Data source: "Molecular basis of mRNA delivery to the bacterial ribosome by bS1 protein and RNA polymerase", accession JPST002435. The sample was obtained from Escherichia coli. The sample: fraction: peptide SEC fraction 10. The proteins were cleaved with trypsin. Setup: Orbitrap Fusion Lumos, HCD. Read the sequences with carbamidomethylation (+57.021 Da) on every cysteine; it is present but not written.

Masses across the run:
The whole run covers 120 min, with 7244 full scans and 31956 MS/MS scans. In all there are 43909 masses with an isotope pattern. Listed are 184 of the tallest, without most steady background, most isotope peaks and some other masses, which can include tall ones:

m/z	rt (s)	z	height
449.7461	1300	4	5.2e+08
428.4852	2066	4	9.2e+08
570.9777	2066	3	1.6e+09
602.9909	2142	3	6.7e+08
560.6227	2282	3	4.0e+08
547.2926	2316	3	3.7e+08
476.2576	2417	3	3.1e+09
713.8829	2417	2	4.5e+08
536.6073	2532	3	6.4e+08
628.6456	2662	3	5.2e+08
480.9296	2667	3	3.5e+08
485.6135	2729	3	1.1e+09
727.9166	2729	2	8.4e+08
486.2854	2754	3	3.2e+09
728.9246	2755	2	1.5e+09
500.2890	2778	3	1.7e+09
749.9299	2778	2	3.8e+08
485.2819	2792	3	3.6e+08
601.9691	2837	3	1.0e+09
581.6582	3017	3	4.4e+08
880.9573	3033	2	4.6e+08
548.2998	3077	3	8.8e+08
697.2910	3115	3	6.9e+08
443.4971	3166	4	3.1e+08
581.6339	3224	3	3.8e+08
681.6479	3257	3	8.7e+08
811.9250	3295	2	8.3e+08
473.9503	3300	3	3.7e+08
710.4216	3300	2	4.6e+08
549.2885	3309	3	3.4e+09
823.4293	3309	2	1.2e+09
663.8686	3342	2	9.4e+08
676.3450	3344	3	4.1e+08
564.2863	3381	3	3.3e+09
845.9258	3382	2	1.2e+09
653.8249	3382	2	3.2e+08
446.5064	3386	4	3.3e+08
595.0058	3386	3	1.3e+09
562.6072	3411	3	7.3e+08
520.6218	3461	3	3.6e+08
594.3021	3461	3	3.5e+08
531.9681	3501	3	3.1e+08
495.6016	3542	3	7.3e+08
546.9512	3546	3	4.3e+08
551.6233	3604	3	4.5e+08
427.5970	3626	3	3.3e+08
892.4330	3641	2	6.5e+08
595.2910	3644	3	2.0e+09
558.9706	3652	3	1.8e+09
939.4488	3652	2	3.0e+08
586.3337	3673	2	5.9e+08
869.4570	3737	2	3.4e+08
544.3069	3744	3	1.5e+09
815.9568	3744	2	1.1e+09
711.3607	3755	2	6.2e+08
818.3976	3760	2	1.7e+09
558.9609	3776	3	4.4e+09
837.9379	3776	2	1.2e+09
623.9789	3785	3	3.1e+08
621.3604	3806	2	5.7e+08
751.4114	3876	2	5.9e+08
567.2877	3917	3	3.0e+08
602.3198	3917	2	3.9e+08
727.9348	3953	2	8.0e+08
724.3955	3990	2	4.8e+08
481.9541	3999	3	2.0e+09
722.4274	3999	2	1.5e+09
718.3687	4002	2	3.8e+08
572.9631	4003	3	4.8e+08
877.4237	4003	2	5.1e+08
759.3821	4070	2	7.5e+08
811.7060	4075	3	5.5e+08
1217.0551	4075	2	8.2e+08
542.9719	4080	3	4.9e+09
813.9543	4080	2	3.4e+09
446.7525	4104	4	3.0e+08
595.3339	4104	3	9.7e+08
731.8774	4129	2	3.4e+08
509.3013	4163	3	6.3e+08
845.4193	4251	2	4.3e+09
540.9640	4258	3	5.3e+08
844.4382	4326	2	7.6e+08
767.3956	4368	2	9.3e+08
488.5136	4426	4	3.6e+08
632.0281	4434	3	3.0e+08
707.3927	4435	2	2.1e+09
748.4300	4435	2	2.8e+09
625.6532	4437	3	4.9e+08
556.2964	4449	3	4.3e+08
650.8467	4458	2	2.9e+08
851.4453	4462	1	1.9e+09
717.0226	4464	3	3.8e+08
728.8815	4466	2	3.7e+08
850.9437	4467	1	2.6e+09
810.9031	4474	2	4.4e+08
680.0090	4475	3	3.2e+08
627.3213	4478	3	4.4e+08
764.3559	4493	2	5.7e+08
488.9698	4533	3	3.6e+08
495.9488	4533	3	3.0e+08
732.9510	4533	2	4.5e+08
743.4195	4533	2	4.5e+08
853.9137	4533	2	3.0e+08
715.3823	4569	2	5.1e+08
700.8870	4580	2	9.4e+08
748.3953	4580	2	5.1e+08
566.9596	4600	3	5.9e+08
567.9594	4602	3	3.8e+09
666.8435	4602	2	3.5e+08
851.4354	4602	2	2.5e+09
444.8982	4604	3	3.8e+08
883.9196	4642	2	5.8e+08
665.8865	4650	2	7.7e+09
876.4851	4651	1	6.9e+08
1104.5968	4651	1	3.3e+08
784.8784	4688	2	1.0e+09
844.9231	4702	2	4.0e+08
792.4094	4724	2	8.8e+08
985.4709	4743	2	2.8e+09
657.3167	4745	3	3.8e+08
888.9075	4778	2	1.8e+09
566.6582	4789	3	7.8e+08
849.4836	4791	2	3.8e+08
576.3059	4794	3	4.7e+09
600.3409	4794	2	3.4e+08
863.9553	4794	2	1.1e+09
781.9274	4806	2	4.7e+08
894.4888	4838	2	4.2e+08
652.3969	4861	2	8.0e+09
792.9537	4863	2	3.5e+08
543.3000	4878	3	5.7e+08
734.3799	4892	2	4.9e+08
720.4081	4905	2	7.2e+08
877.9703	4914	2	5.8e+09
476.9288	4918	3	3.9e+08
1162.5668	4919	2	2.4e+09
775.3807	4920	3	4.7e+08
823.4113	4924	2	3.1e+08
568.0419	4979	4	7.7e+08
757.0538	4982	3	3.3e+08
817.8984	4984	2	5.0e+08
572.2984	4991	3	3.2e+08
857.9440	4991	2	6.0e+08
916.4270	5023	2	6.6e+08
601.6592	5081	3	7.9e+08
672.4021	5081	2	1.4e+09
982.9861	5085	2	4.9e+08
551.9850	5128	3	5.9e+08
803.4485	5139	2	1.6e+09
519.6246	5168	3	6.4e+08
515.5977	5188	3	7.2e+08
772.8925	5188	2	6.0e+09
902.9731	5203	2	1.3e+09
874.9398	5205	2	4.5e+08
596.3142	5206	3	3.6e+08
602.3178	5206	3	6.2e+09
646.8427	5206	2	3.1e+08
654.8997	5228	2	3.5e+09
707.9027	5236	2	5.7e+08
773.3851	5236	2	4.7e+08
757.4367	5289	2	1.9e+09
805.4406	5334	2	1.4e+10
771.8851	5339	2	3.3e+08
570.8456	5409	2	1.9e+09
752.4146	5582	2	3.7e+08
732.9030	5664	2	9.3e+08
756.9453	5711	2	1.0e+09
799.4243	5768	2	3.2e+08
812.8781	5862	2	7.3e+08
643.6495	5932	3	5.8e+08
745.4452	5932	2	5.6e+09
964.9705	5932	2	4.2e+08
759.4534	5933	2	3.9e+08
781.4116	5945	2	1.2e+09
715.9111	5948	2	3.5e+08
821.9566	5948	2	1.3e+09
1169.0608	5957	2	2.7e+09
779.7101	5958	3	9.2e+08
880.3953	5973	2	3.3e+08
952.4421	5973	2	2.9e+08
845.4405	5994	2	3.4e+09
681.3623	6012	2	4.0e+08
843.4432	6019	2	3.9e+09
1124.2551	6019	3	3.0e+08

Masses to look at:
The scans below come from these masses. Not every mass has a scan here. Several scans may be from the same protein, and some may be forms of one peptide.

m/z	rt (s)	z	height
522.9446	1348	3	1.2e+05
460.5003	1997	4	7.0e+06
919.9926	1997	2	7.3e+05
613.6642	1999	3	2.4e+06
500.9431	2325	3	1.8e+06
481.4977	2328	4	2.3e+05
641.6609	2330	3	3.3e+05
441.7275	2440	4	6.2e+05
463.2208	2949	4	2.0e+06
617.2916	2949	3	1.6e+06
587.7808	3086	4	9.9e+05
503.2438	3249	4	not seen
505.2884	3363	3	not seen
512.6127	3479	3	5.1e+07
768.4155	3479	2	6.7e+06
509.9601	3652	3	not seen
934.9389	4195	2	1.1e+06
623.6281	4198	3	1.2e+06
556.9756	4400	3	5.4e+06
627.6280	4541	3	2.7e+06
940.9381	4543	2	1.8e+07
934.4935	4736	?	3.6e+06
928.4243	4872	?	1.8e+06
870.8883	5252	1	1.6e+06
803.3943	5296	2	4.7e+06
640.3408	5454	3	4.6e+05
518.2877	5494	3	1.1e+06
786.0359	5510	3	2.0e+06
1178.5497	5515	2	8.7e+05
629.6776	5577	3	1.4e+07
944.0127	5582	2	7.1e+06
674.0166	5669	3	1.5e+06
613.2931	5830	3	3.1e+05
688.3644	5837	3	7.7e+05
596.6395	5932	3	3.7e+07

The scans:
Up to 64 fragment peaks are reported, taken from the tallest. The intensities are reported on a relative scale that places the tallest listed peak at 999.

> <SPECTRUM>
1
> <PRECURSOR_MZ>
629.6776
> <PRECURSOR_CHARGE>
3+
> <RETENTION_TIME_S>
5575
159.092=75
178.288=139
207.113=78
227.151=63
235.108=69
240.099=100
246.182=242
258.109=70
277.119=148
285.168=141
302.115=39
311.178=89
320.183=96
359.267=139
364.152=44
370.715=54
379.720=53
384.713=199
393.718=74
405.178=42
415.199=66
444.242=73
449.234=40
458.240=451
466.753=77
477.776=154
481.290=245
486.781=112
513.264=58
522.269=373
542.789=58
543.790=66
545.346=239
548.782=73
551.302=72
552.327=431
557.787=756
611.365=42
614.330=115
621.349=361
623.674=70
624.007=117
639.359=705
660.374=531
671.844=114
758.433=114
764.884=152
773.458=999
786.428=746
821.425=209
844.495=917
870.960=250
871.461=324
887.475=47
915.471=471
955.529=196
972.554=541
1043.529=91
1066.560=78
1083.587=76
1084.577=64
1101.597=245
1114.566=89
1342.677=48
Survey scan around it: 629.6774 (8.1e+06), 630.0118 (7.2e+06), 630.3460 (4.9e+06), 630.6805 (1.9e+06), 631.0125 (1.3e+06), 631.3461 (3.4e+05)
Annotated peaks: immonium W at 159.092 | int. SF-CO at 207.113 | int. SF at 235.108 | int. EQ-H2O at 240.099 | y2 at 246.182 | int. EQ at 258.109 | int. FE at 277.119 | b2 at 285.168 | int. DW at 302.115 | b6-H2O^2+ at 311.178 | b6^2+ at 320.183 | y3 at 359.267 | int. SFE at 364.152 | b7-H2O^2+ at 384.713 | b7^2+ at 393.718 | int. FEQ at 405.178 | int. LDW at 415.199 | b8-H2O^2+ at 449.234 | b8^2+ at 458.240 | y8-H2O^2+ at 477.776 | b4 at 481.290 | y8^2+ at 486.781 | b9-H2O^2+ at 513.264 | b9^2+ at 522.269 | y9-NH3^2+ at 542.789 | y4 at 545.346 | b10-H2O^2+ at 548.782 | y9^2+ at 551.302 | b5 at 552.327 | b10^2+ at 557.787 | a6 at 611.365 | b11^2+ at 614.330 | b6-H2O at 621.349 | prec-H2O^3+ at 623.674 | prec-NH3^3+ at 624.007 | b6 at 639.359 | y5 at 660.374 | b12^2+ at 671.844 | a7 at 758.433 | b13^2+ at 764.884 | y6 at 773.458 | b7 at 786.428 | b14^2+ at 821.425 | y7 at 844.495 | b15^2+ at 870.960 | b15^2+ 13C at 871.461 | a8 at 887.475 | b8 at 915.471 | y8-NH3 at 955.529 | y8 at 972.554 | b9 at 1043.529 | y9-H2O at 1083.587 | y9-NH3 at 1084.577 | y9 at 1101.597 | b10 at 1114.566 | b12 at 1342.677
Proposed sequence: RQPVASFEQALDWLVK, probability 99%

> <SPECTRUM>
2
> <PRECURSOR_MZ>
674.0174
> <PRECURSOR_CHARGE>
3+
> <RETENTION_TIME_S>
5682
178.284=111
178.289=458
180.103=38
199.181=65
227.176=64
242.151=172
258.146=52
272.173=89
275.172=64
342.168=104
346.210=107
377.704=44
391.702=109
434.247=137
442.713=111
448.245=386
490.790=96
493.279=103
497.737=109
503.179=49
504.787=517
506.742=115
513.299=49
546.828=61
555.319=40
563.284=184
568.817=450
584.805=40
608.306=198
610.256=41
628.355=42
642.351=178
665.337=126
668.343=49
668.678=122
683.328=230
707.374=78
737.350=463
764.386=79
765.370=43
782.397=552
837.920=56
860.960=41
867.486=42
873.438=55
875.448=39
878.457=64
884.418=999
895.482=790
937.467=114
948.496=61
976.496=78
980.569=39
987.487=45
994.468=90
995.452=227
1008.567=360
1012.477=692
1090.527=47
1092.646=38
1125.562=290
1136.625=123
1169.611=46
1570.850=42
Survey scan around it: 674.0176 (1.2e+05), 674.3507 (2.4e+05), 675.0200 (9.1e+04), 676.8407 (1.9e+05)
Annotated peaks: int. LL-CO at 199.181 | int. LL at 227.176 | int. LQ at 242.151 | y2-NH3 at 258.146 | y2 at 275.172 | b5^2+ at 342.168 | y3 at 346.210 | b6^2+ at 391.702 | y7^2+ at 442.713 | b7^2+ at 448.245 | y4 at 493.279 | y8-H2O^2+ at 497.737 | b8^2+ at 504.787 | y8^2+ at 506.742 | y9^2+ at 563.284 | b9^2+ at 568.817 | y5 at 608.306 | b10^2+ at 642.351 | prec-NH3^3+ at 668.343 | b5 at 683.328 | y6 at 737.350 | b12^2+ at 764.386 | b6-NH3 at 765.370 | b6 at 782.397 | b13^2+ at 837.920 | a7 at 867.486 | b14^2+ at 873.438 | b7-NH3 at 878.457 | y7 at 884.418 | b7 at 895.482 | b15^2+ at 937.467 | a8 at 980.569 | y8-H2O at 994.468 | y8-NH3 at 995.452 | b8 at 1008.567 | y8 at 1012.477 | y9 at 1125.562 | b9 at 1136.625
Proposed sequence: QRWPDVLLQFEDFAQK, probability 99%

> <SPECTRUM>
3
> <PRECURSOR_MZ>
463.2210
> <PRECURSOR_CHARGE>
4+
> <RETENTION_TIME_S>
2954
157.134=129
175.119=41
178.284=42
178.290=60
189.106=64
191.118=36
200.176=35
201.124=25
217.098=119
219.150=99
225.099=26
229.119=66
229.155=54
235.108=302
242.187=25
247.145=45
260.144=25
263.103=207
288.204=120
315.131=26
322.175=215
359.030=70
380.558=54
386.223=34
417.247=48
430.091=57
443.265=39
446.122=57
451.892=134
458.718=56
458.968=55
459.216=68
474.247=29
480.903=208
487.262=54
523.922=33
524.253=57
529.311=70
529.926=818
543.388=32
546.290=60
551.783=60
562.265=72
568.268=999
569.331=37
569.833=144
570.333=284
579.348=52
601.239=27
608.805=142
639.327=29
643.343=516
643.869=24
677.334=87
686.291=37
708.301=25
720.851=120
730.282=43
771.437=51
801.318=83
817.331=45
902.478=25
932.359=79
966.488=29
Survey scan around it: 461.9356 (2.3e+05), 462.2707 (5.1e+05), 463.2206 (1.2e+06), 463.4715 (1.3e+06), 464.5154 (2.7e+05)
Annotated peaks: y1 at 175.119 | int. SH at 225.099 | a2 at 235.108 | int. MK at 260.144 | b2 at 263.103 | y2 at 288.204 | int. NEA at 315.131 | y5^2+ at 322.175 | y6^2+ at 386.223 | y3 at 417.247 | y11^3+ at 451.892 | prec-H2O^4+ at 458.718 | prec-NH3^4+ at 458.968 | prec-NH3^4+ 13C at 459.216 | y12^3+ at 480.903 | y8^2+ at 487.262 | y13^3+ at 529.926 | y4 at 546.290 | y9^2+ at 551.783 | y14^3+ at 568.268 | y10^2+ at 608.805 | y5 at 643.343 | y11^2+ at 677.334 | b12-H2O^2+ at 708.301 | y12^2+ at 720.851 | y6 at 771.437 | y7 at 902.478
Proposed sequence: FDFSHNEAMKPEEIR, probability 99%

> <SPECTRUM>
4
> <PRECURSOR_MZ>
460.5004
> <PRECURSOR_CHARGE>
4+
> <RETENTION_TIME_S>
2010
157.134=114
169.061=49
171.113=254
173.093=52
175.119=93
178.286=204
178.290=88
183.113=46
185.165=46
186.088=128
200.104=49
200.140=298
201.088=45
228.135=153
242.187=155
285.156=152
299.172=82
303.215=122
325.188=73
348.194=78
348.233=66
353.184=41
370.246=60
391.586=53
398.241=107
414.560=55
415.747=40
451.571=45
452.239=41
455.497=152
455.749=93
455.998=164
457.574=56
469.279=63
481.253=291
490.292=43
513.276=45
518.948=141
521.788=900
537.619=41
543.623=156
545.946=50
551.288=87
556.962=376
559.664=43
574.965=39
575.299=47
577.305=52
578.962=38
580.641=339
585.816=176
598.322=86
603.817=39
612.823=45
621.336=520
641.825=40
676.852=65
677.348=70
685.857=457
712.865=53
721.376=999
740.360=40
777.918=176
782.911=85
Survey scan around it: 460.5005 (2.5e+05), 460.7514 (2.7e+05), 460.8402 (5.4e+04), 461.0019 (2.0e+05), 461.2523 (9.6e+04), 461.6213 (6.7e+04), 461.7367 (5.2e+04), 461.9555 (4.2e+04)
Annotated peaks: b2 at 171.113 | int. AE-CO at 173.093 | y1 at 175.119 | int. AN at 186.088 | int. AQ at 200.104 | int. NL-CO at 200.140 | int. AE at 201.088 | int. NL at 228.135 | b3 at 285.156 | int. ANL at 299.172 | y2 at 303.215 | y8^3+ at 348.194 | a4 at 370.246 | b4 at 398.241 | y10^3+ at 414.560 | y6^2+ at 415.747 | prec-H2O^4+ at 455.998 | y11^3+ at 457.574 | b5 at 469.279 | y12^3+ at 481.253 | y8-NH3^2+ at 513.276 | y13^3+ at 518.948 | y8^2+ at 521.788 | y14^3+ at 556.962 | y9-NH3^2+ at 577.305 | y15^3+ at 580.641 | y9^2+ at 585.816 | b6 at 598.322 | y10-NH3^2+ at 612.823 | y10^2+ at 621.336 | y11-H2O^2+ at 676.852 | y11-NH3^2+ at 677.348 | y11^2+ at 685.857 | y12-NH3^2+ at 712.865 | y12^2+ at 721.376 | int. PDREIE at 740.360 | y13^2+ at 777.918
Proposed sequence: VANLAEAQPDREIEKR, probability 99%

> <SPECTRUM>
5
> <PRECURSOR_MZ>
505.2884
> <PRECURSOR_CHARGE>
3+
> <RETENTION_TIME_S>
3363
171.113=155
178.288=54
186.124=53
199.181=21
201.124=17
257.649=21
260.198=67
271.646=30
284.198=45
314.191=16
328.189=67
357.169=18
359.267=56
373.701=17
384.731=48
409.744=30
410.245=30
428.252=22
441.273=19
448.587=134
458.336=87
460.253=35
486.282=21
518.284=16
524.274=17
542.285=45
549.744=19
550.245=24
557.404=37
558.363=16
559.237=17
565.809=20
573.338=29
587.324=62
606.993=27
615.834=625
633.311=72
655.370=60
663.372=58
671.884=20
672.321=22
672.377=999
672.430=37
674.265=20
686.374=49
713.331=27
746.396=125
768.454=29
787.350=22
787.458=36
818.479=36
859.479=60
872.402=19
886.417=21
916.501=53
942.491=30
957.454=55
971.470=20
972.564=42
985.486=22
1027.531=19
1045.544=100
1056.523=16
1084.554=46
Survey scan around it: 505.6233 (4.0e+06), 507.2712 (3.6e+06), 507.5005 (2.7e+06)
Annotated peaks: b2 at 171.113 | int. GK at 186.124 | y2 at 260.198 | b3 at 284.198 | y3 at 359.267 | int. IGKE at 428.252 | y12^3+ at 448.587 | y4 at 458.336 | y13^3+ at 486.282 | y5 at 557.404 | y10^2+ at 587.324 | y11^2+ at 615.834 | y12-H2O^2+ at 663.372 | y12^2+ at 672.377 | y6 at 672.430 | y7 at 787.458 | y8 at 916.501 | b9 at 957.454 | y9-H2O at 1027.531 | y9 at 1045.544 | b10 at 1056.523
Proposed sequence: GLIGKEEDDVVVIK, probability 99%

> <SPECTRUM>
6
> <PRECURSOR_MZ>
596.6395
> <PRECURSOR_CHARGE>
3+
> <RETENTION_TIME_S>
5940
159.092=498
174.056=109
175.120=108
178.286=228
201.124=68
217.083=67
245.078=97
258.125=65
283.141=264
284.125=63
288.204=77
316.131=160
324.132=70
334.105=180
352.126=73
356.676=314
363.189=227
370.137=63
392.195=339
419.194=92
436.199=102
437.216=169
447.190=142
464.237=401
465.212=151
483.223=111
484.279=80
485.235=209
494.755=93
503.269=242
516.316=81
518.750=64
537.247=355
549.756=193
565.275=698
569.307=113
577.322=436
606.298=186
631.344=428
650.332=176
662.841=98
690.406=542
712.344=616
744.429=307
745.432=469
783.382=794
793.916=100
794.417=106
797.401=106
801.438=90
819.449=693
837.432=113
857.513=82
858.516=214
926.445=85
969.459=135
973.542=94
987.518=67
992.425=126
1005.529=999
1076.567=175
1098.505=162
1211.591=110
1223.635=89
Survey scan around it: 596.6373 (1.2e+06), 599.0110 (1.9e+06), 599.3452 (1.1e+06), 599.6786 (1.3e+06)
Annotated peaks: immonium W at 159.092 | int. SE at 217.083 | int. AW at 258.125 | b5^2+ at 283.141 | int. WE at 316.131 | b3 at 324.132 | b6^2+ at 356.676 | y3 at 363.189 | b7^2+ at 392.195 | b4 at 437.216 | y4 at 464.237 | b8^2+ at 485.235 | y8-NH3^2+ at 494.755 | y8^2+ at 503.269 | b9^2+ at 549.756 | b5 at 565.275 | y5 at 577.322 | b10^2+ at 606.298 | b11^2+ at 662.841 | y6 at 690.406 | b6 at 712.344 | b7 at 783.382 | y7-H2O at 801.438 | y7 at 819.449 | b8 at 969.459 | y8-H2O at 987.518 | y8 at 1005.529 | y9 at 1076.567 | b9 at 1098.505 | b10 at 1211.591 | y10 at 1223.635
Proposed sequence: HDAIQFAWELLTSEK, probability 99%

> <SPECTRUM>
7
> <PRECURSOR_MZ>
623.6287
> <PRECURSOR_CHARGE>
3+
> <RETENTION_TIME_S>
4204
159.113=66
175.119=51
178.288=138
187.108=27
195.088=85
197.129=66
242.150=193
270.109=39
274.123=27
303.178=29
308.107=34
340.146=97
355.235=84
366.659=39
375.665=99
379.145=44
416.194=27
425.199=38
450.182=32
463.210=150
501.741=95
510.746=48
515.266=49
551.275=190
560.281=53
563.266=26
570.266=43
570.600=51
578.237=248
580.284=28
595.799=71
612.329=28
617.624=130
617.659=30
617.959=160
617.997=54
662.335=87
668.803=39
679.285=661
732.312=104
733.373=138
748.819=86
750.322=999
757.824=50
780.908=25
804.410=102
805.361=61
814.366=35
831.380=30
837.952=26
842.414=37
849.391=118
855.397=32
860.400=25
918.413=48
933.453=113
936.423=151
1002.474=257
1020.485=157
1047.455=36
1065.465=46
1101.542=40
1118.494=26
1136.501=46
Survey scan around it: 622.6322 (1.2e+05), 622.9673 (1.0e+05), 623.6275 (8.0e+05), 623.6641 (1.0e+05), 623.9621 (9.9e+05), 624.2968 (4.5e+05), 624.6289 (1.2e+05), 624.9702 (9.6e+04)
Annotated peaks: int. SV-CO at 159.113 | y1 at 175.119 | int. SV at 187.108 | b3 at 242.150 | int. LC at 274.123 | y2 at 303.178 | int. CF at 308.107 | y5^2+ at 340.146 | b4 at 355.235 | y6-H2O^2+ at 366.659 | y6^2+ at 375.665 | int. CFA at 379.145 | y7-H2O^2+ at 416.194 | y7^2+ at 425.199 | int. CFAA at 450.182 | y3 at 463.210 | b5 at 515.266 | y4 at 578.237 | prec-H2O^3+ at 617.624 | prec-H2O^3+ 13C at 617.959 | b6 at 662.335 | y12-H2O^2+ at 668.803 | y5 at 679.285 | y6-H2O at 732.312 | b7 at 733.373 | y13-H2O^2+ at 748.819 | y6 at 750.322 | y13^2+ at 757.824 | b8 at 804.410 | y14-H2O^2+ at 805.361 | y14^2+ at 814.366 | y7-H2O at 831.380 | y7 at 849.391 | y8-H2O at 918.413 | b9 at 933.453 | y8 at 936.423 | b10-H2O at 1002.474 | b10 at 1020.485 | y9-H2O at 1047.455 | y9 at 1065.465 | b11-H2O at 1101.542 | y10-H2O at 1118.494 | y10 at 1136.501
Proposed sequence: AAVLCFAAESVATDCQR, probability 99%

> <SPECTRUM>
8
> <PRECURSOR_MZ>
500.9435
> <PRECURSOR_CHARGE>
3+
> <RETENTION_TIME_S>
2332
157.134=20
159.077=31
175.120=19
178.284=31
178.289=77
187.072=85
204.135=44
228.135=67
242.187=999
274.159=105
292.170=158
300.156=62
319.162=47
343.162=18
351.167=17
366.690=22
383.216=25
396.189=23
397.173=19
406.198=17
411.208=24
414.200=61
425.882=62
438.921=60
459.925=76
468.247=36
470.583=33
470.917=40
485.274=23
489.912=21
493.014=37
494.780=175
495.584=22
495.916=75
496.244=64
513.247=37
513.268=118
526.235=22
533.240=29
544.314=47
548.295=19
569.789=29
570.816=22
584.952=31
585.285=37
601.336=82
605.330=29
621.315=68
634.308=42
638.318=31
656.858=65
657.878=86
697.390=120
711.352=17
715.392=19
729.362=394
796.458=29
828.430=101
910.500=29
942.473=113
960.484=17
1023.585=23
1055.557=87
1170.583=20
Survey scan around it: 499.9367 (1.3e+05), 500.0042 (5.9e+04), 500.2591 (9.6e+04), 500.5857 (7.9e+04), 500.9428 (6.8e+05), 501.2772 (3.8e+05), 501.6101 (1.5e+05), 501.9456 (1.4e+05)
Annotated peaks: none made
Proposed sequence: no peptide assigned

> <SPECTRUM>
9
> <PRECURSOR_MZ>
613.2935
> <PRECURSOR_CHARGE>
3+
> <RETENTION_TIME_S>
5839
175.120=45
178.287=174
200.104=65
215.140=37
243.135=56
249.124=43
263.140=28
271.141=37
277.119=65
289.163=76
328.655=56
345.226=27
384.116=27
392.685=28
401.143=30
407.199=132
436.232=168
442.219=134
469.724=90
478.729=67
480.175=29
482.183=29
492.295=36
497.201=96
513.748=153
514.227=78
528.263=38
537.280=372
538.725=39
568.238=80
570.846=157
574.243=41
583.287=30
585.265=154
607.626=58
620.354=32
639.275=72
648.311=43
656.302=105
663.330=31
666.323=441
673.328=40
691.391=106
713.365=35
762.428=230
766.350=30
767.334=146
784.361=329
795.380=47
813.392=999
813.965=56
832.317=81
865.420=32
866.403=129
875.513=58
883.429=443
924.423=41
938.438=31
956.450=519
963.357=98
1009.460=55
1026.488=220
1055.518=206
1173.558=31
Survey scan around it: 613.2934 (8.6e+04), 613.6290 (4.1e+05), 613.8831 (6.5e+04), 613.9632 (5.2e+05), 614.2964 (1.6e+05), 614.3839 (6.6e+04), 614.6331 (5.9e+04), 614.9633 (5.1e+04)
Annotated peaks: y1 at 175.120 | y3 at 345.226 | y4 at 492.295 | y5 at 620.354 | y6 at 691.391 | y7 at 762.428 | b7 at 832.317 | y8 at 875.513 | b8 at 963.357
Proposed sequence: LDCDAEQMIAAQFGLR, probability 90%

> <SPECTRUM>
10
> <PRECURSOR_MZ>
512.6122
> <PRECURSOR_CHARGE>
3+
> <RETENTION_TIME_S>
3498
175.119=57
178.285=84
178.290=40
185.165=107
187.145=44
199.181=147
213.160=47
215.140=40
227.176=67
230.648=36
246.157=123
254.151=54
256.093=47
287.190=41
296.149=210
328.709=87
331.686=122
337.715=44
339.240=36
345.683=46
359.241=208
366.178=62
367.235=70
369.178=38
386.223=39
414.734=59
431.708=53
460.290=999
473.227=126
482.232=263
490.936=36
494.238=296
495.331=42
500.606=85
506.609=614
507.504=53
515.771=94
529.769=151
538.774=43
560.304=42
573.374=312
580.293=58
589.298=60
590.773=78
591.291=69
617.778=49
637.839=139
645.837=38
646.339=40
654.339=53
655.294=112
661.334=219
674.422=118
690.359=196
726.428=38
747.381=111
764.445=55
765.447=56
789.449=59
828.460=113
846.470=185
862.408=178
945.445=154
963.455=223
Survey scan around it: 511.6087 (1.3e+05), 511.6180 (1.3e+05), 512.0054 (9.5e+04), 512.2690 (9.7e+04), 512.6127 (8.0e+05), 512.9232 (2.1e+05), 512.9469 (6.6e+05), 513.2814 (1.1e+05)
Annotated peaks: y1 at 175.119 | int. TL-CO at 187.145 | int. TL at 215.140 | y4^2+ at 230.648 | y2 at 246.157 | int. PVG at 254.151 | y5^2+ at 287.190 | b6^2+ at 296.149 | y6-H2O^2+ at 328.709 | y6^2+ at 337.715 | b7^2+ at 345.683 | y3 at 359.241 | b3 at 366.178 | int. PVGD at 369.178 | y7-H2O^2+ at 386.223 | y8-H2O^2+ at 414.734 | b9^2+ at 431.708 | y4 at 460.290 | b10-H2O^2+ at 473.227 | b10^2+ at 482.232 | b5 at 494.238 | prec-H2O^3+ at 506.609 | b11-H2O^2+ at 529.769 | b11^2+ at 538.774 | y5 at 573.374 | b12-H2O^2+ at 580.293 | b12^2+ at 589.298 | b6 at 591.291 | b13^2+ at 645.837 | b13^2+ 13C at 646.339 | y6 at 674.422 | b7 at 690.359 | b8 at 747.381 | y7 at 789.449 | y8-H2O at 828.460 | y8 at 846.470 | b9 at 862.408 | b10-H2O at 945.445 | b10 at 963.455
Proposed sequence: DIHGAPVGDTLTLAR, probability 99%

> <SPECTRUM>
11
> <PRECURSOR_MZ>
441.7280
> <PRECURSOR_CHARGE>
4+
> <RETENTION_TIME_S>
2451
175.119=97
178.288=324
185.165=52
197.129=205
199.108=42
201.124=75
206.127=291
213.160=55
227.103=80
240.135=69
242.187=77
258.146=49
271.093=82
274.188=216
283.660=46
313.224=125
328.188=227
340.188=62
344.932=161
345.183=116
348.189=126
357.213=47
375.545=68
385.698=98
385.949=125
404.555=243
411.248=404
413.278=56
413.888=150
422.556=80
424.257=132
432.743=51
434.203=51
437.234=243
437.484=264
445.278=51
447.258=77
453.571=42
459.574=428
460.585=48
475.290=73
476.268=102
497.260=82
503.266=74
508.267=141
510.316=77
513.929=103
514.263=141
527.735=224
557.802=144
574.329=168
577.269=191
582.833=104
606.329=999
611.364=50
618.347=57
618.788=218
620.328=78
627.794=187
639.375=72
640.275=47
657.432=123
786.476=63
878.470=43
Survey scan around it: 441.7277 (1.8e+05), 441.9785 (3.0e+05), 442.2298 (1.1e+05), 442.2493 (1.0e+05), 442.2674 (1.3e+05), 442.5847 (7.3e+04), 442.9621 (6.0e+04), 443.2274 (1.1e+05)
Annotated peaks: y1 at 175.119 | a2 at 197.129 | y3^2+ at 206.127 | y2 at 274.188 | y11^4+ at 344.932 | y11^4+ 13C at 345.183 | y9^3+ at 375.545 | y12^4+ at 385.698 | y12^4+ 13C at 385.949 | y3 at 411.248 | y10^3+ at 413.888 | y11^3+ at 459.574 | y4 at 510.316 | y12^3+ at 513.929 | int. REEV at 514.263 | b8^2+ at 527.735 | b9^2+ at 577.269 | y5 at 611.364 | b10-H2O^2+ at 618.788 | y10^2+ at 620.328 | b10^2+ at 627.794 | b5 at 640.275
Proposed sequence: [Gln->pyro-Glu]-QLYHDREEVTVHVR, probability 99%

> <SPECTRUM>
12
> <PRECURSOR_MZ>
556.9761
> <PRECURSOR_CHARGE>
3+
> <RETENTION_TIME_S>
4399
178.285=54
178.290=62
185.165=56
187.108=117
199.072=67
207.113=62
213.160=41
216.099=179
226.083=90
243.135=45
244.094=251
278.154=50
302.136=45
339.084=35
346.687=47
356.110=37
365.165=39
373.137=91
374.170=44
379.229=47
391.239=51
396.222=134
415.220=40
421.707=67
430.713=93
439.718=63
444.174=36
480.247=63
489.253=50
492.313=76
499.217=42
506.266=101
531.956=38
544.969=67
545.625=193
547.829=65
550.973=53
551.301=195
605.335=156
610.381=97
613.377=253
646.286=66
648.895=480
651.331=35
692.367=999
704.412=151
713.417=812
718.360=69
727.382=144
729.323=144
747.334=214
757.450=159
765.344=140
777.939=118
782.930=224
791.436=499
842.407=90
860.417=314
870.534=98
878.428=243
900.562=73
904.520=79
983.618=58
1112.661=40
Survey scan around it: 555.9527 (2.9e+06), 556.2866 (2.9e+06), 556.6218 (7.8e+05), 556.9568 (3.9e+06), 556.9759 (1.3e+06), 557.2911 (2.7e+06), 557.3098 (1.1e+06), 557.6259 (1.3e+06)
Annotated peaks: a2 at 216.099 | b2-H2O at 226.083 | b2 at 244.094 | b3-NH3 at 356.110 | b3 at 373.137 | y6^2+ at 379.229 | b4 at 444.174 | y8^2+ at 492.313 | y9-H2O^2+ at 547.829 | prec-H2O^3+ at 550.973 | prec-NH3^3+ at 551.301 | y5 at 610.381 | y10^2+ at 613.377 | y11^2+ at 648.895 | y12-H2O^2+ at 704.412 | y12^2+ at 713.417 | y6 at 757.450 | y13^2+ at 777.939 | y7 at 870.534 | y8 at 983.618 | y9 at 1112.661
Proposed sequence: NEEALELLFGHLRK, probability 99%

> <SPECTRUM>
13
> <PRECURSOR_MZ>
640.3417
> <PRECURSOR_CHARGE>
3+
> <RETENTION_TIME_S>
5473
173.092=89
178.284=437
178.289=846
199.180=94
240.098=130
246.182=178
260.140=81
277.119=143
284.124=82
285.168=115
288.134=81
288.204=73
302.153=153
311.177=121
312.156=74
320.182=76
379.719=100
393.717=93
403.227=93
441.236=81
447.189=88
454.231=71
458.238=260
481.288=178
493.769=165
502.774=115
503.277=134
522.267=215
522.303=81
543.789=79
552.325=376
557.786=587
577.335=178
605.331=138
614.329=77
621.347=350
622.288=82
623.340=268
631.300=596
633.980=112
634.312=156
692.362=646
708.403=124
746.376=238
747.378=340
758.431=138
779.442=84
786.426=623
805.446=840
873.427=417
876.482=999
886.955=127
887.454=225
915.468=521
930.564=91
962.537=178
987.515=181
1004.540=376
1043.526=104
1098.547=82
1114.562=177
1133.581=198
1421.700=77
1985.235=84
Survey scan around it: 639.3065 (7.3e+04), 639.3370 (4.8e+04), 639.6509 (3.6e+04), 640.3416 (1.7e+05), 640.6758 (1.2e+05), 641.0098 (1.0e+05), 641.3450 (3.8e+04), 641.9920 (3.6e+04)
Compared with scan 1, this peptide measures about 31.99 Da heavier. Recurring here: scan 1's b8, b8^2+, b9, b9^2+, b10, b10^2+, b11^2+ and y2. Shifted by that mass, divided by the ion's charge: that scan's b15^2+ to 886.955, y4 to 577.335, y5 to 692.362, y6 to 805.446, y7 to 876.482.
Annotated peaks: y2 at 246.182 | int. FE at 277.119 | b2 at 285.168 | b6-H2O^2+ at 311.177 | b6^2+ at 320.182 | b7^2+ at 393.717 | y6^2+ at 403.227 | int. LDW[Dioxidation] at 447.189 | b8^2+ at 458.238 | b4 at 481.288 | y8-H2O^2+ at 493.769 | y8^2+ at 502.774 | y8^2+ 13C at 503.277 | b9^2+ at 522.267 | b5 at 552.325 | b10^2+ at 557.786 | y4 at 577.335 | b11^2+ at 614.329 | b6-H2O at 621.347 | y5 at 692.362 | a7 at 758.431 | b7 at 786.426 | y6 at 805.446 | y7 at 876.482 | b15^2+ at 886.955 | b15^2+ 13C at 887.454 | b8 at 915.468 | y8-NH3 at 987.515 | y8 at 1004.540 | b9 at 1043.526 | b10 at 1114.562 | y9 at 1133.581 | y12-NH3 at 1421.700
Proposed sequence: RQPVASFEQALDW[Dioxidation]LVK, probability 90%

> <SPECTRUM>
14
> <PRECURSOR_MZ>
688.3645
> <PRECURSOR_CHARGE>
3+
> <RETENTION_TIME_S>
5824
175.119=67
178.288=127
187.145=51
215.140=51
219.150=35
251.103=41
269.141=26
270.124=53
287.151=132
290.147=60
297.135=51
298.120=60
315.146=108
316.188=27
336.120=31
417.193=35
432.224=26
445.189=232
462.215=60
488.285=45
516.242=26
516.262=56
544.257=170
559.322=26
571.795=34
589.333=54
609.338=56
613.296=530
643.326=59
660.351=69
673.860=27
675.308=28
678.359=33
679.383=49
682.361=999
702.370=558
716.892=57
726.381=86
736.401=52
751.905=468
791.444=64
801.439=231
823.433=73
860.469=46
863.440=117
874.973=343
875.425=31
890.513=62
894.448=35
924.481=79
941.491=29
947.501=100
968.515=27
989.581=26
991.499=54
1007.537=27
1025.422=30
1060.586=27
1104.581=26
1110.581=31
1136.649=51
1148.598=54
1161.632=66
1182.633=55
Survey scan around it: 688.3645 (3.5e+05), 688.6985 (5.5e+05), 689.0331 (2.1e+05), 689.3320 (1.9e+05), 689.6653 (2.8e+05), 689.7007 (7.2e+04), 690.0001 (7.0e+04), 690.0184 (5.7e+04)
Annotated peaks: y1 at 175.119 | a2 at 287.151 | y2 at 290.147 | b2-H2O at 297.135 | b2-NH3 at 298.120 | b2 at 315.146 | y7^2+ at 432.224 | b3-NH3 at 445.189 | b3 at 462.215 | y4 at 516.242 | b4-NH3 at 544.257 | y10^2+ at 609.338 | y5 at 613.296 | b5-NH3 at 643.326 | b5 at 660.351 | y11^2+ at 673.860 | prec-H2O^3+ at 682.361 | y12^2+ at 702.370 | b12-H2O^2+ at 716.892 | y6 at 726.381 | y13^2+ at 751.905 | y14^2+ at 801.439 | y7 at 863.440 | y15^2+ at 874.973 | b8-H2O at 941.491 | y8 at 991.499 | y9 at 1104.581 | b10-H2O at 1182.633
Proposed sequence: QWFVVGELLQHLPPEDR, probability 99%
Probable co-eluting peptide: DYGVGSDVYSVTSFTELAR, charge 3, m/z 689.33; its peaks: b3 at 336.120 | y4 at 488.285 | y5 at 589.333 | y6 at 736.401 | y7 at 823.433 | y8 at 924.481 | y10 at 1110.581

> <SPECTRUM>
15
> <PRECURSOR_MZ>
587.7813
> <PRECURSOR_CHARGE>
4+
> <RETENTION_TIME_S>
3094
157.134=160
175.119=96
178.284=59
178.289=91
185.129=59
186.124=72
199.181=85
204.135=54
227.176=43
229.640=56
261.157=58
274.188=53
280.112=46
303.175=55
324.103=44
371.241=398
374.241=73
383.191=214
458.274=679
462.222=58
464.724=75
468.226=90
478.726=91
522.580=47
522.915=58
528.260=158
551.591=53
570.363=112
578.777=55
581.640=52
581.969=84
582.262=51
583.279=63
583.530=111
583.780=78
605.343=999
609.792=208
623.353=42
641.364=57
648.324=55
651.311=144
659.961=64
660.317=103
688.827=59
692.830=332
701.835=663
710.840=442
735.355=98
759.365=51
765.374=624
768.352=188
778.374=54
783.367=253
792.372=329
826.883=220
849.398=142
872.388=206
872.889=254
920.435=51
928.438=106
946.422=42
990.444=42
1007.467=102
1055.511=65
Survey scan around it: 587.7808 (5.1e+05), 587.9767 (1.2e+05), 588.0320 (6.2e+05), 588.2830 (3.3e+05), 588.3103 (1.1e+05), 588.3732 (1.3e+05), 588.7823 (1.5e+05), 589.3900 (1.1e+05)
Annotated peaks: y1 at 175.119 | y3^2+ at 186.124 | y4^2+ at 229.640 | y2 at 274.188 | y5^2+ at 303.175 | int. YC at 324.103 | y3 at 371.241 | y6^2+ at 383.191 | y4 at 458.274 | y7^2+ at 464.724 | b8^2+ at 478.726 | b9^2+ at 528.260 | prec-H2O^4+ at 583.279 | prec-NH3^4+ at 583.530 | prec-NH3^4+ 13C at 583.780 | y5 at 605.343 | b10^2+ at 609.792 | b11-H2O^2+ at 651.311 | b16^3+ at 659.961 | b11^2+ at 660.317 | b12-H2O^2+ at 701.835 | b12^2+ at 710.840 | y6 at 765.374 | b13-H2O^2+ at 783.367 | b13^2+ at 792.372 | b14^2+ at 872.388 | b14^2+ 13C at 872.889 | y7 at 928.438 | b9 at 1055.511
Proposed sequence: CGKPFTHQVYTTYCFSPVR, probability 99%

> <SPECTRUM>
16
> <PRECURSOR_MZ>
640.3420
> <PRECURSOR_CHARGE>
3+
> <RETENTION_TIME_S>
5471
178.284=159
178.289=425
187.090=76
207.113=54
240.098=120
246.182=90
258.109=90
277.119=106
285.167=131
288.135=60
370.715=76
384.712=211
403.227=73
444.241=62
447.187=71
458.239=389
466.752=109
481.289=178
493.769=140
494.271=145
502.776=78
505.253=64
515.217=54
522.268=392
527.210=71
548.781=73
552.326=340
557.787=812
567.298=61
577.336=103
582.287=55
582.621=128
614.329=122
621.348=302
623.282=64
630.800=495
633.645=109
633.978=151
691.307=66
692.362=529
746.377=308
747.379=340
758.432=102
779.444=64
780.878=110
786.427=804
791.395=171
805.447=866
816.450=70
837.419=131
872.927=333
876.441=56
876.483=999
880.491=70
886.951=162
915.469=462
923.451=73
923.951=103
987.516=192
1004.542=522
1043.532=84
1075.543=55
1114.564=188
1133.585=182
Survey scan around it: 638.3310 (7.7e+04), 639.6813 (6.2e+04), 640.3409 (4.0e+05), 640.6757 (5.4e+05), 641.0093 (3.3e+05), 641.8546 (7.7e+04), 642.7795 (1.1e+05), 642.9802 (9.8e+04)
The same precursor as scan 13 and at about the same time. The peaks in common include scan 13's y4, y5, y6, y6^2+, y7, y8, y8^2+ and y9.
Annotated peaks: int. EQ-H2O at 240.098 | y2 at 246.182 | int. EQ at 258.109 | int. FE at 277.119 | b2 at 285.167 | b7-H2O^2+ at 384.712 | y6^2+ at 403.227 | int. LDW[Dioxidation] at 447.187 | b8^2+ at 458.239 | b4 at 481.289 | y8-H2O^2+ at 493.769 | y8-H2O^2+ 13C at 494.271 | y8^2+ at 502.776 | b9^2+ at 522.268 | b10-H2O^2+ at 548.781 | b5 at 552.326 | b10^2+ at 557.787 | y9^2+ at 567.298 | y4 at 577.336 | b11^2+ at 614.329 | b6-H2O at 621.348 | y5 at 692.362 | a7 at 758.432 | b13^2+ at 780.878 | b7 at 786.427 | y6 at 805.447 | b14^2+ at 837.419 | y7 at 876.483 | b15^2+ at 886.951 | b8 at 915.469 | y8-NH3 at 987.516 | y8 at 1004.542 | b9 at 1043.532 | b10 at 1114.564 | y9 at 1133.585
Proposed sequence: RQPVASFEQALDW[Dioxidation]LVK, probability 90%

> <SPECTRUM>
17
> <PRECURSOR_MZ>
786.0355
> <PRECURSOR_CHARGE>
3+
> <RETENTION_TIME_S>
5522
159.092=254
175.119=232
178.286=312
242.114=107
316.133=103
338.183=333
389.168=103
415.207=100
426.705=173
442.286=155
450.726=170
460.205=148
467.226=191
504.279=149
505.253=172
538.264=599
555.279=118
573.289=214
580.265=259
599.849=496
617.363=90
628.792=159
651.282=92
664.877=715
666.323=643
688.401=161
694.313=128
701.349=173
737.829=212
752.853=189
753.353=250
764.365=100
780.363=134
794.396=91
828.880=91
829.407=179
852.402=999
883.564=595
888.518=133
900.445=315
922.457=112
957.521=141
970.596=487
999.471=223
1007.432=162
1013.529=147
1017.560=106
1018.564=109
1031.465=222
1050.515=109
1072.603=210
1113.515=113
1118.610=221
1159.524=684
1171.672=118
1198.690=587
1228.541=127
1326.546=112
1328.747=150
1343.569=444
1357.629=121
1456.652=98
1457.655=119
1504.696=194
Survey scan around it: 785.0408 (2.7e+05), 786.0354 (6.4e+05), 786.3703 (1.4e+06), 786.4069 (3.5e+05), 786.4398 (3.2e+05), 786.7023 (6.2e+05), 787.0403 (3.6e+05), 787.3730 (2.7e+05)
Annotated peaks: immonium W at 159.092 | y1 at 175.119 | b3-H2O at 242.114 | y2 at 338.183 | b4 at 389.168 | y6^2+ at 426.705 | b5 at 460.205 | y3 at 467.226 | y4 at 538.264 | b6-H2O at 555.279 | b6 at 573.289 | y5 at 666.323 | b7 at 701.349 | prec-NH3^3+ at 780.363 | b8 at 829.407 | y6 at 852.402 | b9 at 900.445 | y7 at 999.471 | b10 at 1013.529 | y8 at 1113.515 | y9 at 1228.541 | y10-NH3 at 1326.546 | y10 at 1343.569 | b13 at 1357.629 | y11 at 1456.652 | y11 13C at 1457.655 | b14 at 1504.696
Proposed sequence: TSAEALQQAIDDNFWQAEYR, probability 99%

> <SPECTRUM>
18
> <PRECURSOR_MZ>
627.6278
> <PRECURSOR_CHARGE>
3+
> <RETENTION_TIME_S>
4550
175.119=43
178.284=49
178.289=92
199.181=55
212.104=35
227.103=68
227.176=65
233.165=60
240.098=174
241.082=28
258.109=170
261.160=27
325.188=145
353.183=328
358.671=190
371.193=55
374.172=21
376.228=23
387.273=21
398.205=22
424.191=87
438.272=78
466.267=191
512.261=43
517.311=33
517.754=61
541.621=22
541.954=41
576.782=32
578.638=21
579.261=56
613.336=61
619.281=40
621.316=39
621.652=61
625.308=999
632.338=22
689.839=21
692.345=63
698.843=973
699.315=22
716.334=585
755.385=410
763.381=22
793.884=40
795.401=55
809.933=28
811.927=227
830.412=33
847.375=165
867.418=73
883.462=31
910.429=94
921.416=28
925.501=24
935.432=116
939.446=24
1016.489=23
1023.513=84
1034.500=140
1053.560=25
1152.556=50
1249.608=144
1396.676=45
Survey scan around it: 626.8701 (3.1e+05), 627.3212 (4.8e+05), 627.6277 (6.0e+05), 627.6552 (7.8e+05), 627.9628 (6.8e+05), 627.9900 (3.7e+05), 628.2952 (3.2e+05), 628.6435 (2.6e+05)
Annotated peaks: y1 at 175.119 | y6^2+ at 358.671 | y7^2+ at 424.191 | b5 at 579.261 | y5 at 619.281 | b6 at 692.345 | y6-NH3 at 699.315 | y6 at 716.334 | b7 at 763.381 | y7 at 847.375 | b9 at 935.432 | b10-H2O at 1016.489 | b10 at 1034.500
Proposed sequence: SCAFLIADGVMPSNENR, probability 99%
Probable co-eluting peptide: EQIIFPEIDYDKVDR, charge 3, m/z 627.32; its peaks: b2 at 258.109 | b3 at 371.193 | y4 at 517.311 | y5 at 632.338 | y6 at 795.401 | y7 at 910.429 | y8 at 1023.513 | y9 at 1152.556 | y10 at 1249.608 | y11 at 1396.676

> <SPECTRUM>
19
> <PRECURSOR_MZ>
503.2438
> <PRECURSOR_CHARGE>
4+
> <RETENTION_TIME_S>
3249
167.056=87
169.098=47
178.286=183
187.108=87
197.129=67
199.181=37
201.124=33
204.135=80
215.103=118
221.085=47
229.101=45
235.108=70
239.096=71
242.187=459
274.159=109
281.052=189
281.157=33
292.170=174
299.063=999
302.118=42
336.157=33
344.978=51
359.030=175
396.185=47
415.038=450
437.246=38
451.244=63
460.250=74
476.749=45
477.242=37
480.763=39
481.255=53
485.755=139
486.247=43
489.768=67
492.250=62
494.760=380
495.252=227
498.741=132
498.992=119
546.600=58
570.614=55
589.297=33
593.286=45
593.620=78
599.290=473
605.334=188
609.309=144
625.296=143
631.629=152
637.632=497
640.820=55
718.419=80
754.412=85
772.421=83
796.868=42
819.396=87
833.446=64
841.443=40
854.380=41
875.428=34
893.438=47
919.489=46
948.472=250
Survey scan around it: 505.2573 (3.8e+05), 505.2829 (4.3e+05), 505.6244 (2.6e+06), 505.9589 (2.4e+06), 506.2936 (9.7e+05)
Annotated peaks: none made
Proposed sequence: none found

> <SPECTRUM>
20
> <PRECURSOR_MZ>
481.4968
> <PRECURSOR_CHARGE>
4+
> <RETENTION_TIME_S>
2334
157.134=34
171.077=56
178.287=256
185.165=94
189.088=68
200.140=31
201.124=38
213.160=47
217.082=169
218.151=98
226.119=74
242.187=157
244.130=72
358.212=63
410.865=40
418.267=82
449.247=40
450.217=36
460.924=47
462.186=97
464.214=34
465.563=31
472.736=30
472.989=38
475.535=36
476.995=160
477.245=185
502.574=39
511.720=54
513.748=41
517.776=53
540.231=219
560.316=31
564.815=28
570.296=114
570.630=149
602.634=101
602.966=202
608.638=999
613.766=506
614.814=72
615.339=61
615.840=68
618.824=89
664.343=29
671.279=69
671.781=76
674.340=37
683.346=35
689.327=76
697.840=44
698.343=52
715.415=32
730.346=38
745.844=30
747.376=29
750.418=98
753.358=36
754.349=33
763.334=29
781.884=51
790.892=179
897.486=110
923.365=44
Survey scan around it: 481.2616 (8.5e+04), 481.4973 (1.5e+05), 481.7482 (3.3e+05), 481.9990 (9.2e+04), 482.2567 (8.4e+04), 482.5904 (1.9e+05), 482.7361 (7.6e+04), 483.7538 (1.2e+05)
Annotated peaks: y2-H2O at 200.140 | y2-NH3 at 201.124 | y2 at 218.151 | int. DK at 244.130 | b11^3+ at 410.865 | y4 at 418.267 | y8^2+ at 449.247 | prec-H2O^4+ at 476.995 | prec-NH3^4+ at 477.245 | b13^3+ at 502.574 | b9^2+ at 513.748 | y9^2+ at 517.776 | y15^3+ at 570.296 | y15^3+ 13C at 570.630 | y16^3+ at 608.638 | y11^2+ at 618.824 | y12-H2O^2+ at 674.340 | y12^2+ at 683.346 | b12^2+ at 689.327 | y13^2+ at 747.376 | y7 at 750.418 | b13^2+ at 753.358 | y14-H2O^2+ at 781.884 | y14^2+ at 790.892 | y8 at 897.486
Proposed sequence: VDKSQETTHFGFQTVAK, probability 99%

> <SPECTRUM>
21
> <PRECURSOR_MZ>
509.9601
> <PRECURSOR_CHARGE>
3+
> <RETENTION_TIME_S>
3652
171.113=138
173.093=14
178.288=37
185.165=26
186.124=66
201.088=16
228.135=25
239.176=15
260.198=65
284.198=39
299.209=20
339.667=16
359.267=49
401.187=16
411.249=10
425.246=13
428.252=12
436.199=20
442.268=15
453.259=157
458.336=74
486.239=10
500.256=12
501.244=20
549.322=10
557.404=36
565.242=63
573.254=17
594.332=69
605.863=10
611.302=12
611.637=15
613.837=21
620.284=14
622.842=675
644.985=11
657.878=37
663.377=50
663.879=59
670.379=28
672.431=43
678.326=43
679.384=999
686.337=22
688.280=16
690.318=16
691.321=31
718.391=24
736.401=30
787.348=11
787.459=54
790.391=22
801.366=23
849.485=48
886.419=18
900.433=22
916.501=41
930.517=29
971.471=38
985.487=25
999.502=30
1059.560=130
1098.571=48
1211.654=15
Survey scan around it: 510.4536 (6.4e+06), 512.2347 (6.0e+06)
Against scan 5, the neutral mass is about 14.02 Da heavier. Shared peaks include that scan's b3, y2, y3, y4, y5, y6, y7 and y8. Shifted by that mass, divided by the ion's charge: that scan's b9 to 971.471, y9 to 1059.560, y10^2+ to 594.332, y11^2+ to 622.842, y12^2+ to 679.384.
Annotated peaks: b2 at 171.113 | int. GK at 186.124 | y2 at 260.198 | b3 at 284.198 | int. IGK at 299.209 | y3 at 359.267 | int. IGKE[Methyl] at 442.268 | y12^3+ at 453.259 | y4 at 458.336 | b9^2+ at 486.239 | y5 at 557.404 | y10^2+ at 594.332 | y11-H2O^2+ at 613.837 | y11^2+ at 622.842 | y12-H2O^2+ at 670.379 | y6 at 672.431 | y12^2+ at 679.384 | y7 at 787.459 | y8 at 916.501 | b9 at 971.471 | y9 at 1059.560
Proposed sequence: GLIGKE[Methyl]EDDVVVIK, probability 55% or GLIGKEE[Methyl]DDVVVIK, probability 30%

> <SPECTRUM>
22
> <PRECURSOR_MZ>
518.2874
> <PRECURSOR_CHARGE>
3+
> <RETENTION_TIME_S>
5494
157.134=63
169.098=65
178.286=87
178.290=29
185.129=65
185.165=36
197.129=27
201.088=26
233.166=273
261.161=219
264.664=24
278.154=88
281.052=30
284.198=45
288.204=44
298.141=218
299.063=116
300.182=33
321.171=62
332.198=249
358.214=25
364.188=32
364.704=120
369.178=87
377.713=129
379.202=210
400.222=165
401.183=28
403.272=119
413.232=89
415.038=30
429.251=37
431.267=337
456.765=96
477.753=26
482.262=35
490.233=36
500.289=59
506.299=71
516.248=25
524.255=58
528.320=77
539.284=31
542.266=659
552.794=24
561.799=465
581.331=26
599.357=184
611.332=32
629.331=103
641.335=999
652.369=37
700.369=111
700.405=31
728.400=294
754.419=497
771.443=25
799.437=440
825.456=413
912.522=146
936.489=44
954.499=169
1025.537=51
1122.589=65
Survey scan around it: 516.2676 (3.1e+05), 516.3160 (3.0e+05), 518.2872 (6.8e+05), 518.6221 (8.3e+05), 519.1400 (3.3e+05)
Annotated peaks: int. LA-CO at 157.134 | int. PA at 169.098 | int. LA at 185.129 | int. VP at 197.129 | int. AE at 201.088 | a2 at 233.166 | b2 at 261.161 | y2 at 278.154 | int. LAV at 284.198 | int. PAE at 298.141 | y5^2+ at 321.171 | b3 at 332.198 | int. VYT at 364.188 | int. PAEA at 369.178 | y6^2+ at 377.713 | y3 at 379.202 | a4 at 403.272 | y7^2+ at 413.232 | b4 at 431.267 | y8^2+ at 477.753 | int. PAEAL at 482.262 | y4-H2O at 524.255 | b5 at 528.320 | y4 at 542.266 | y10-H2O^2+ at 552.794 | y10^2+ at 561.799 | int. PAEALV at 581.331 | b6 at 599.357 | y11^2+ at 611.332 | y5 at 641.335 | a7 at 700.405 | b7 at 728.400 | y6 at 754.419 | a8 at 771.443 | b8 at 799.437 | y7 at 825.456 | b9 at 912.522 | y8-H2O at 936.489 | y8 at 954.499 | y9 at 1025.537 | y10 at 1122.589
Proposed sequence: FLAVPAEALVYTMK, probability 99%

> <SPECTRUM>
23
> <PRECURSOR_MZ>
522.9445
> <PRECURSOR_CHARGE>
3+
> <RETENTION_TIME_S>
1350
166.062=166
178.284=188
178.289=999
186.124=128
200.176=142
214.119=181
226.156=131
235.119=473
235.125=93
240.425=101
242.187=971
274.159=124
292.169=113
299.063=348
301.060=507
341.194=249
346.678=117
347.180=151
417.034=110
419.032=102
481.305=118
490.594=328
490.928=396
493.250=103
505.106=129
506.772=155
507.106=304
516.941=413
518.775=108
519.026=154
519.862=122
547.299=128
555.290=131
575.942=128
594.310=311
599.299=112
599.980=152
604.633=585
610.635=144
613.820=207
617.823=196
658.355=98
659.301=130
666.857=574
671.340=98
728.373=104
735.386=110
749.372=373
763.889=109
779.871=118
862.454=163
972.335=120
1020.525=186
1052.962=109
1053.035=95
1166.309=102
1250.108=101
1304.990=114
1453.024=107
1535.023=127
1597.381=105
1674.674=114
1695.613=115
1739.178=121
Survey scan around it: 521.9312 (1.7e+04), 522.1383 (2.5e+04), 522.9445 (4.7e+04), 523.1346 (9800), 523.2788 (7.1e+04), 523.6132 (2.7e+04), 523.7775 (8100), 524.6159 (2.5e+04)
Annotated peaks: y2-H2O at 186.124 | b2 at 235.119 | y3 at 341.194 | y6^2+ at 346.678 | y14^3+ at 490.594 | y14^3+ 13C at 490.928 | b10^2+ at 506.772 | prec-H2O^3+ at 516.941 | b5 at 547.299 | y5 at 555.290 | b12^2+ at 613.820 | y13^2+ at 666.857 | y14^2+ at 735.386 | y7 at 749.372 | y8 at 862.454 | y10 at 1020.525
Proposed sequence: PHVNVGTIGHVDHGK, probability 90%

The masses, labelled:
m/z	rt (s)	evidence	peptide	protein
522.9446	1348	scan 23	PHVNVGTIGHVDHGK	tufA
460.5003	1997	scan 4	VANLAEAQPDREIEKR	glyS
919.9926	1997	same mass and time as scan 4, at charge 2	VANLAEAQPDREIEKR	glyS
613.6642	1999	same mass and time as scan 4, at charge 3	VANLAEAQPDREIEKR	glyS
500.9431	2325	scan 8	unknown	-
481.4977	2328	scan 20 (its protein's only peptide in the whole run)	VDKSQETTHFGFQTVAK	ubiE (rests on one peptide)
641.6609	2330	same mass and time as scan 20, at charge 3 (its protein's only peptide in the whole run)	VDKSQETTHFGFQTVAK	ubiE (rests on one peptide)
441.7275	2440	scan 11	[Gln->pyro-Glu]-QLYHDREEVTVHVR	rlmM
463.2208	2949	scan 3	FDFSHNEAMKPEEIR	alaS
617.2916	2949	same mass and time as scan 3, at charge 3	FDFSHNEAMKPEEIR	alaS
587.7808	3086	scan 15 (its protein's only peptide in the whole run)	CGKPFTHQVYTTYCFSPVR	yceD (rests on one peptide)
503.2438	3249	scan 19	unknown	-
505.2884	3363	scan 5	GLIGKEEDDVVVIK	greA
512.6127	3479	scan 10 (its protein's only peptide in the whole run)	DIHGAPVGDTLTLAR	lepA (rests on one peptide)
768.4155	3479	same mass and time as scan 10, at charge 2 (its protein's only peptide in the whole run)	DIHGAPVGDTLTLAR	lepA (rests on one peptide)
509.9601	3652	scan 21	GLIGKE[Methyl]EDDVVVIK (site uncertain)	greA
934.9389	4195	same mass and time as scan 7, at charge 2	AAVLCFAAESVATDCQR	gatZ
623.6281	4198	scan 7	AAVLCFAAESVATDCQR	gatZ
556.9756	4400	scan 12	NEEALELLFGHLRK	cnoX
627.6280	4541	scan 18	SCAFLIADGVMPSNENR	alaS
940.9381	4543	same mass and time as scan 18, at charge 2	SCAFLIADGVMPSNENR	alaS
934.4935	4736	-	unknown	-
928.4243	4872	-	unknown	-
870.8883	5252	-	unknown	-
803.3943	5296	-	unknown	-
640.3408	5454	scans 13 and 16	RQPVASFEQALDW[Dioxidation]LVK	gyrB
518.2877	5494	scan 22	FLAVPAEALVYTMK	glyS
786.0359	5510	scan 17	TSAEALQQAIDDNFWQAEYR	maeA
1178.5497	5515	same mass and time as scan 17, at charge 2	TSAEALQQAIDDNFWQAEYR	maeA
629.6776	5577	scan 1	RQPVASFEQALDWLVK	gyrB
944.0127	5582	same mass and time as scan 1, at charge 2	RQPVASFEQALDWLVK	gyrB
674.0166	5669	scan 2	QRWPDVLLQFEDFAQK	maeA
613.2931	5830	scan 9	LDCDAEQMIAAQFGLR	cnoX
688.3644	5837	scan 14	QWFVVGELLQHLPPEDR	rlmM
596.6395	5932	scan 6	HDAIQFAWELLTSEK	alaS

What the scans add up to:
- Scans 2 and 17: 2 peptides of NAD-dependent malic enzyme (maeA, P26616). These scans cover residues 236-251 and 539-558 of its 565 residues.
- Scans 3, 6 and 18: 3 peptides of Alanine--tRNA ligase (alaS, P00957). These scans cover residues 105-119, 290-306 and 596-610 of its 876 residues.
- Scans 4 and 22: 2 peptides of Glycine--tRNA ligase beta subunit (glyS, P00961). These scans cover residues 58-73 and 269-282 of its 689 residues.
- Scans 9 and 12: 2 peptides of Chaperedoxin (cnoX, P77395). These scans cover residues 61-76 and 232-245 of its 284 residues.
- Scans 11 and 14: 2 peptides of Ribosomal RNA large subunit methyltransferase M (rlmM, P0ADR7). These scans cover residues 69-85 and 340-353 of its 366 residues.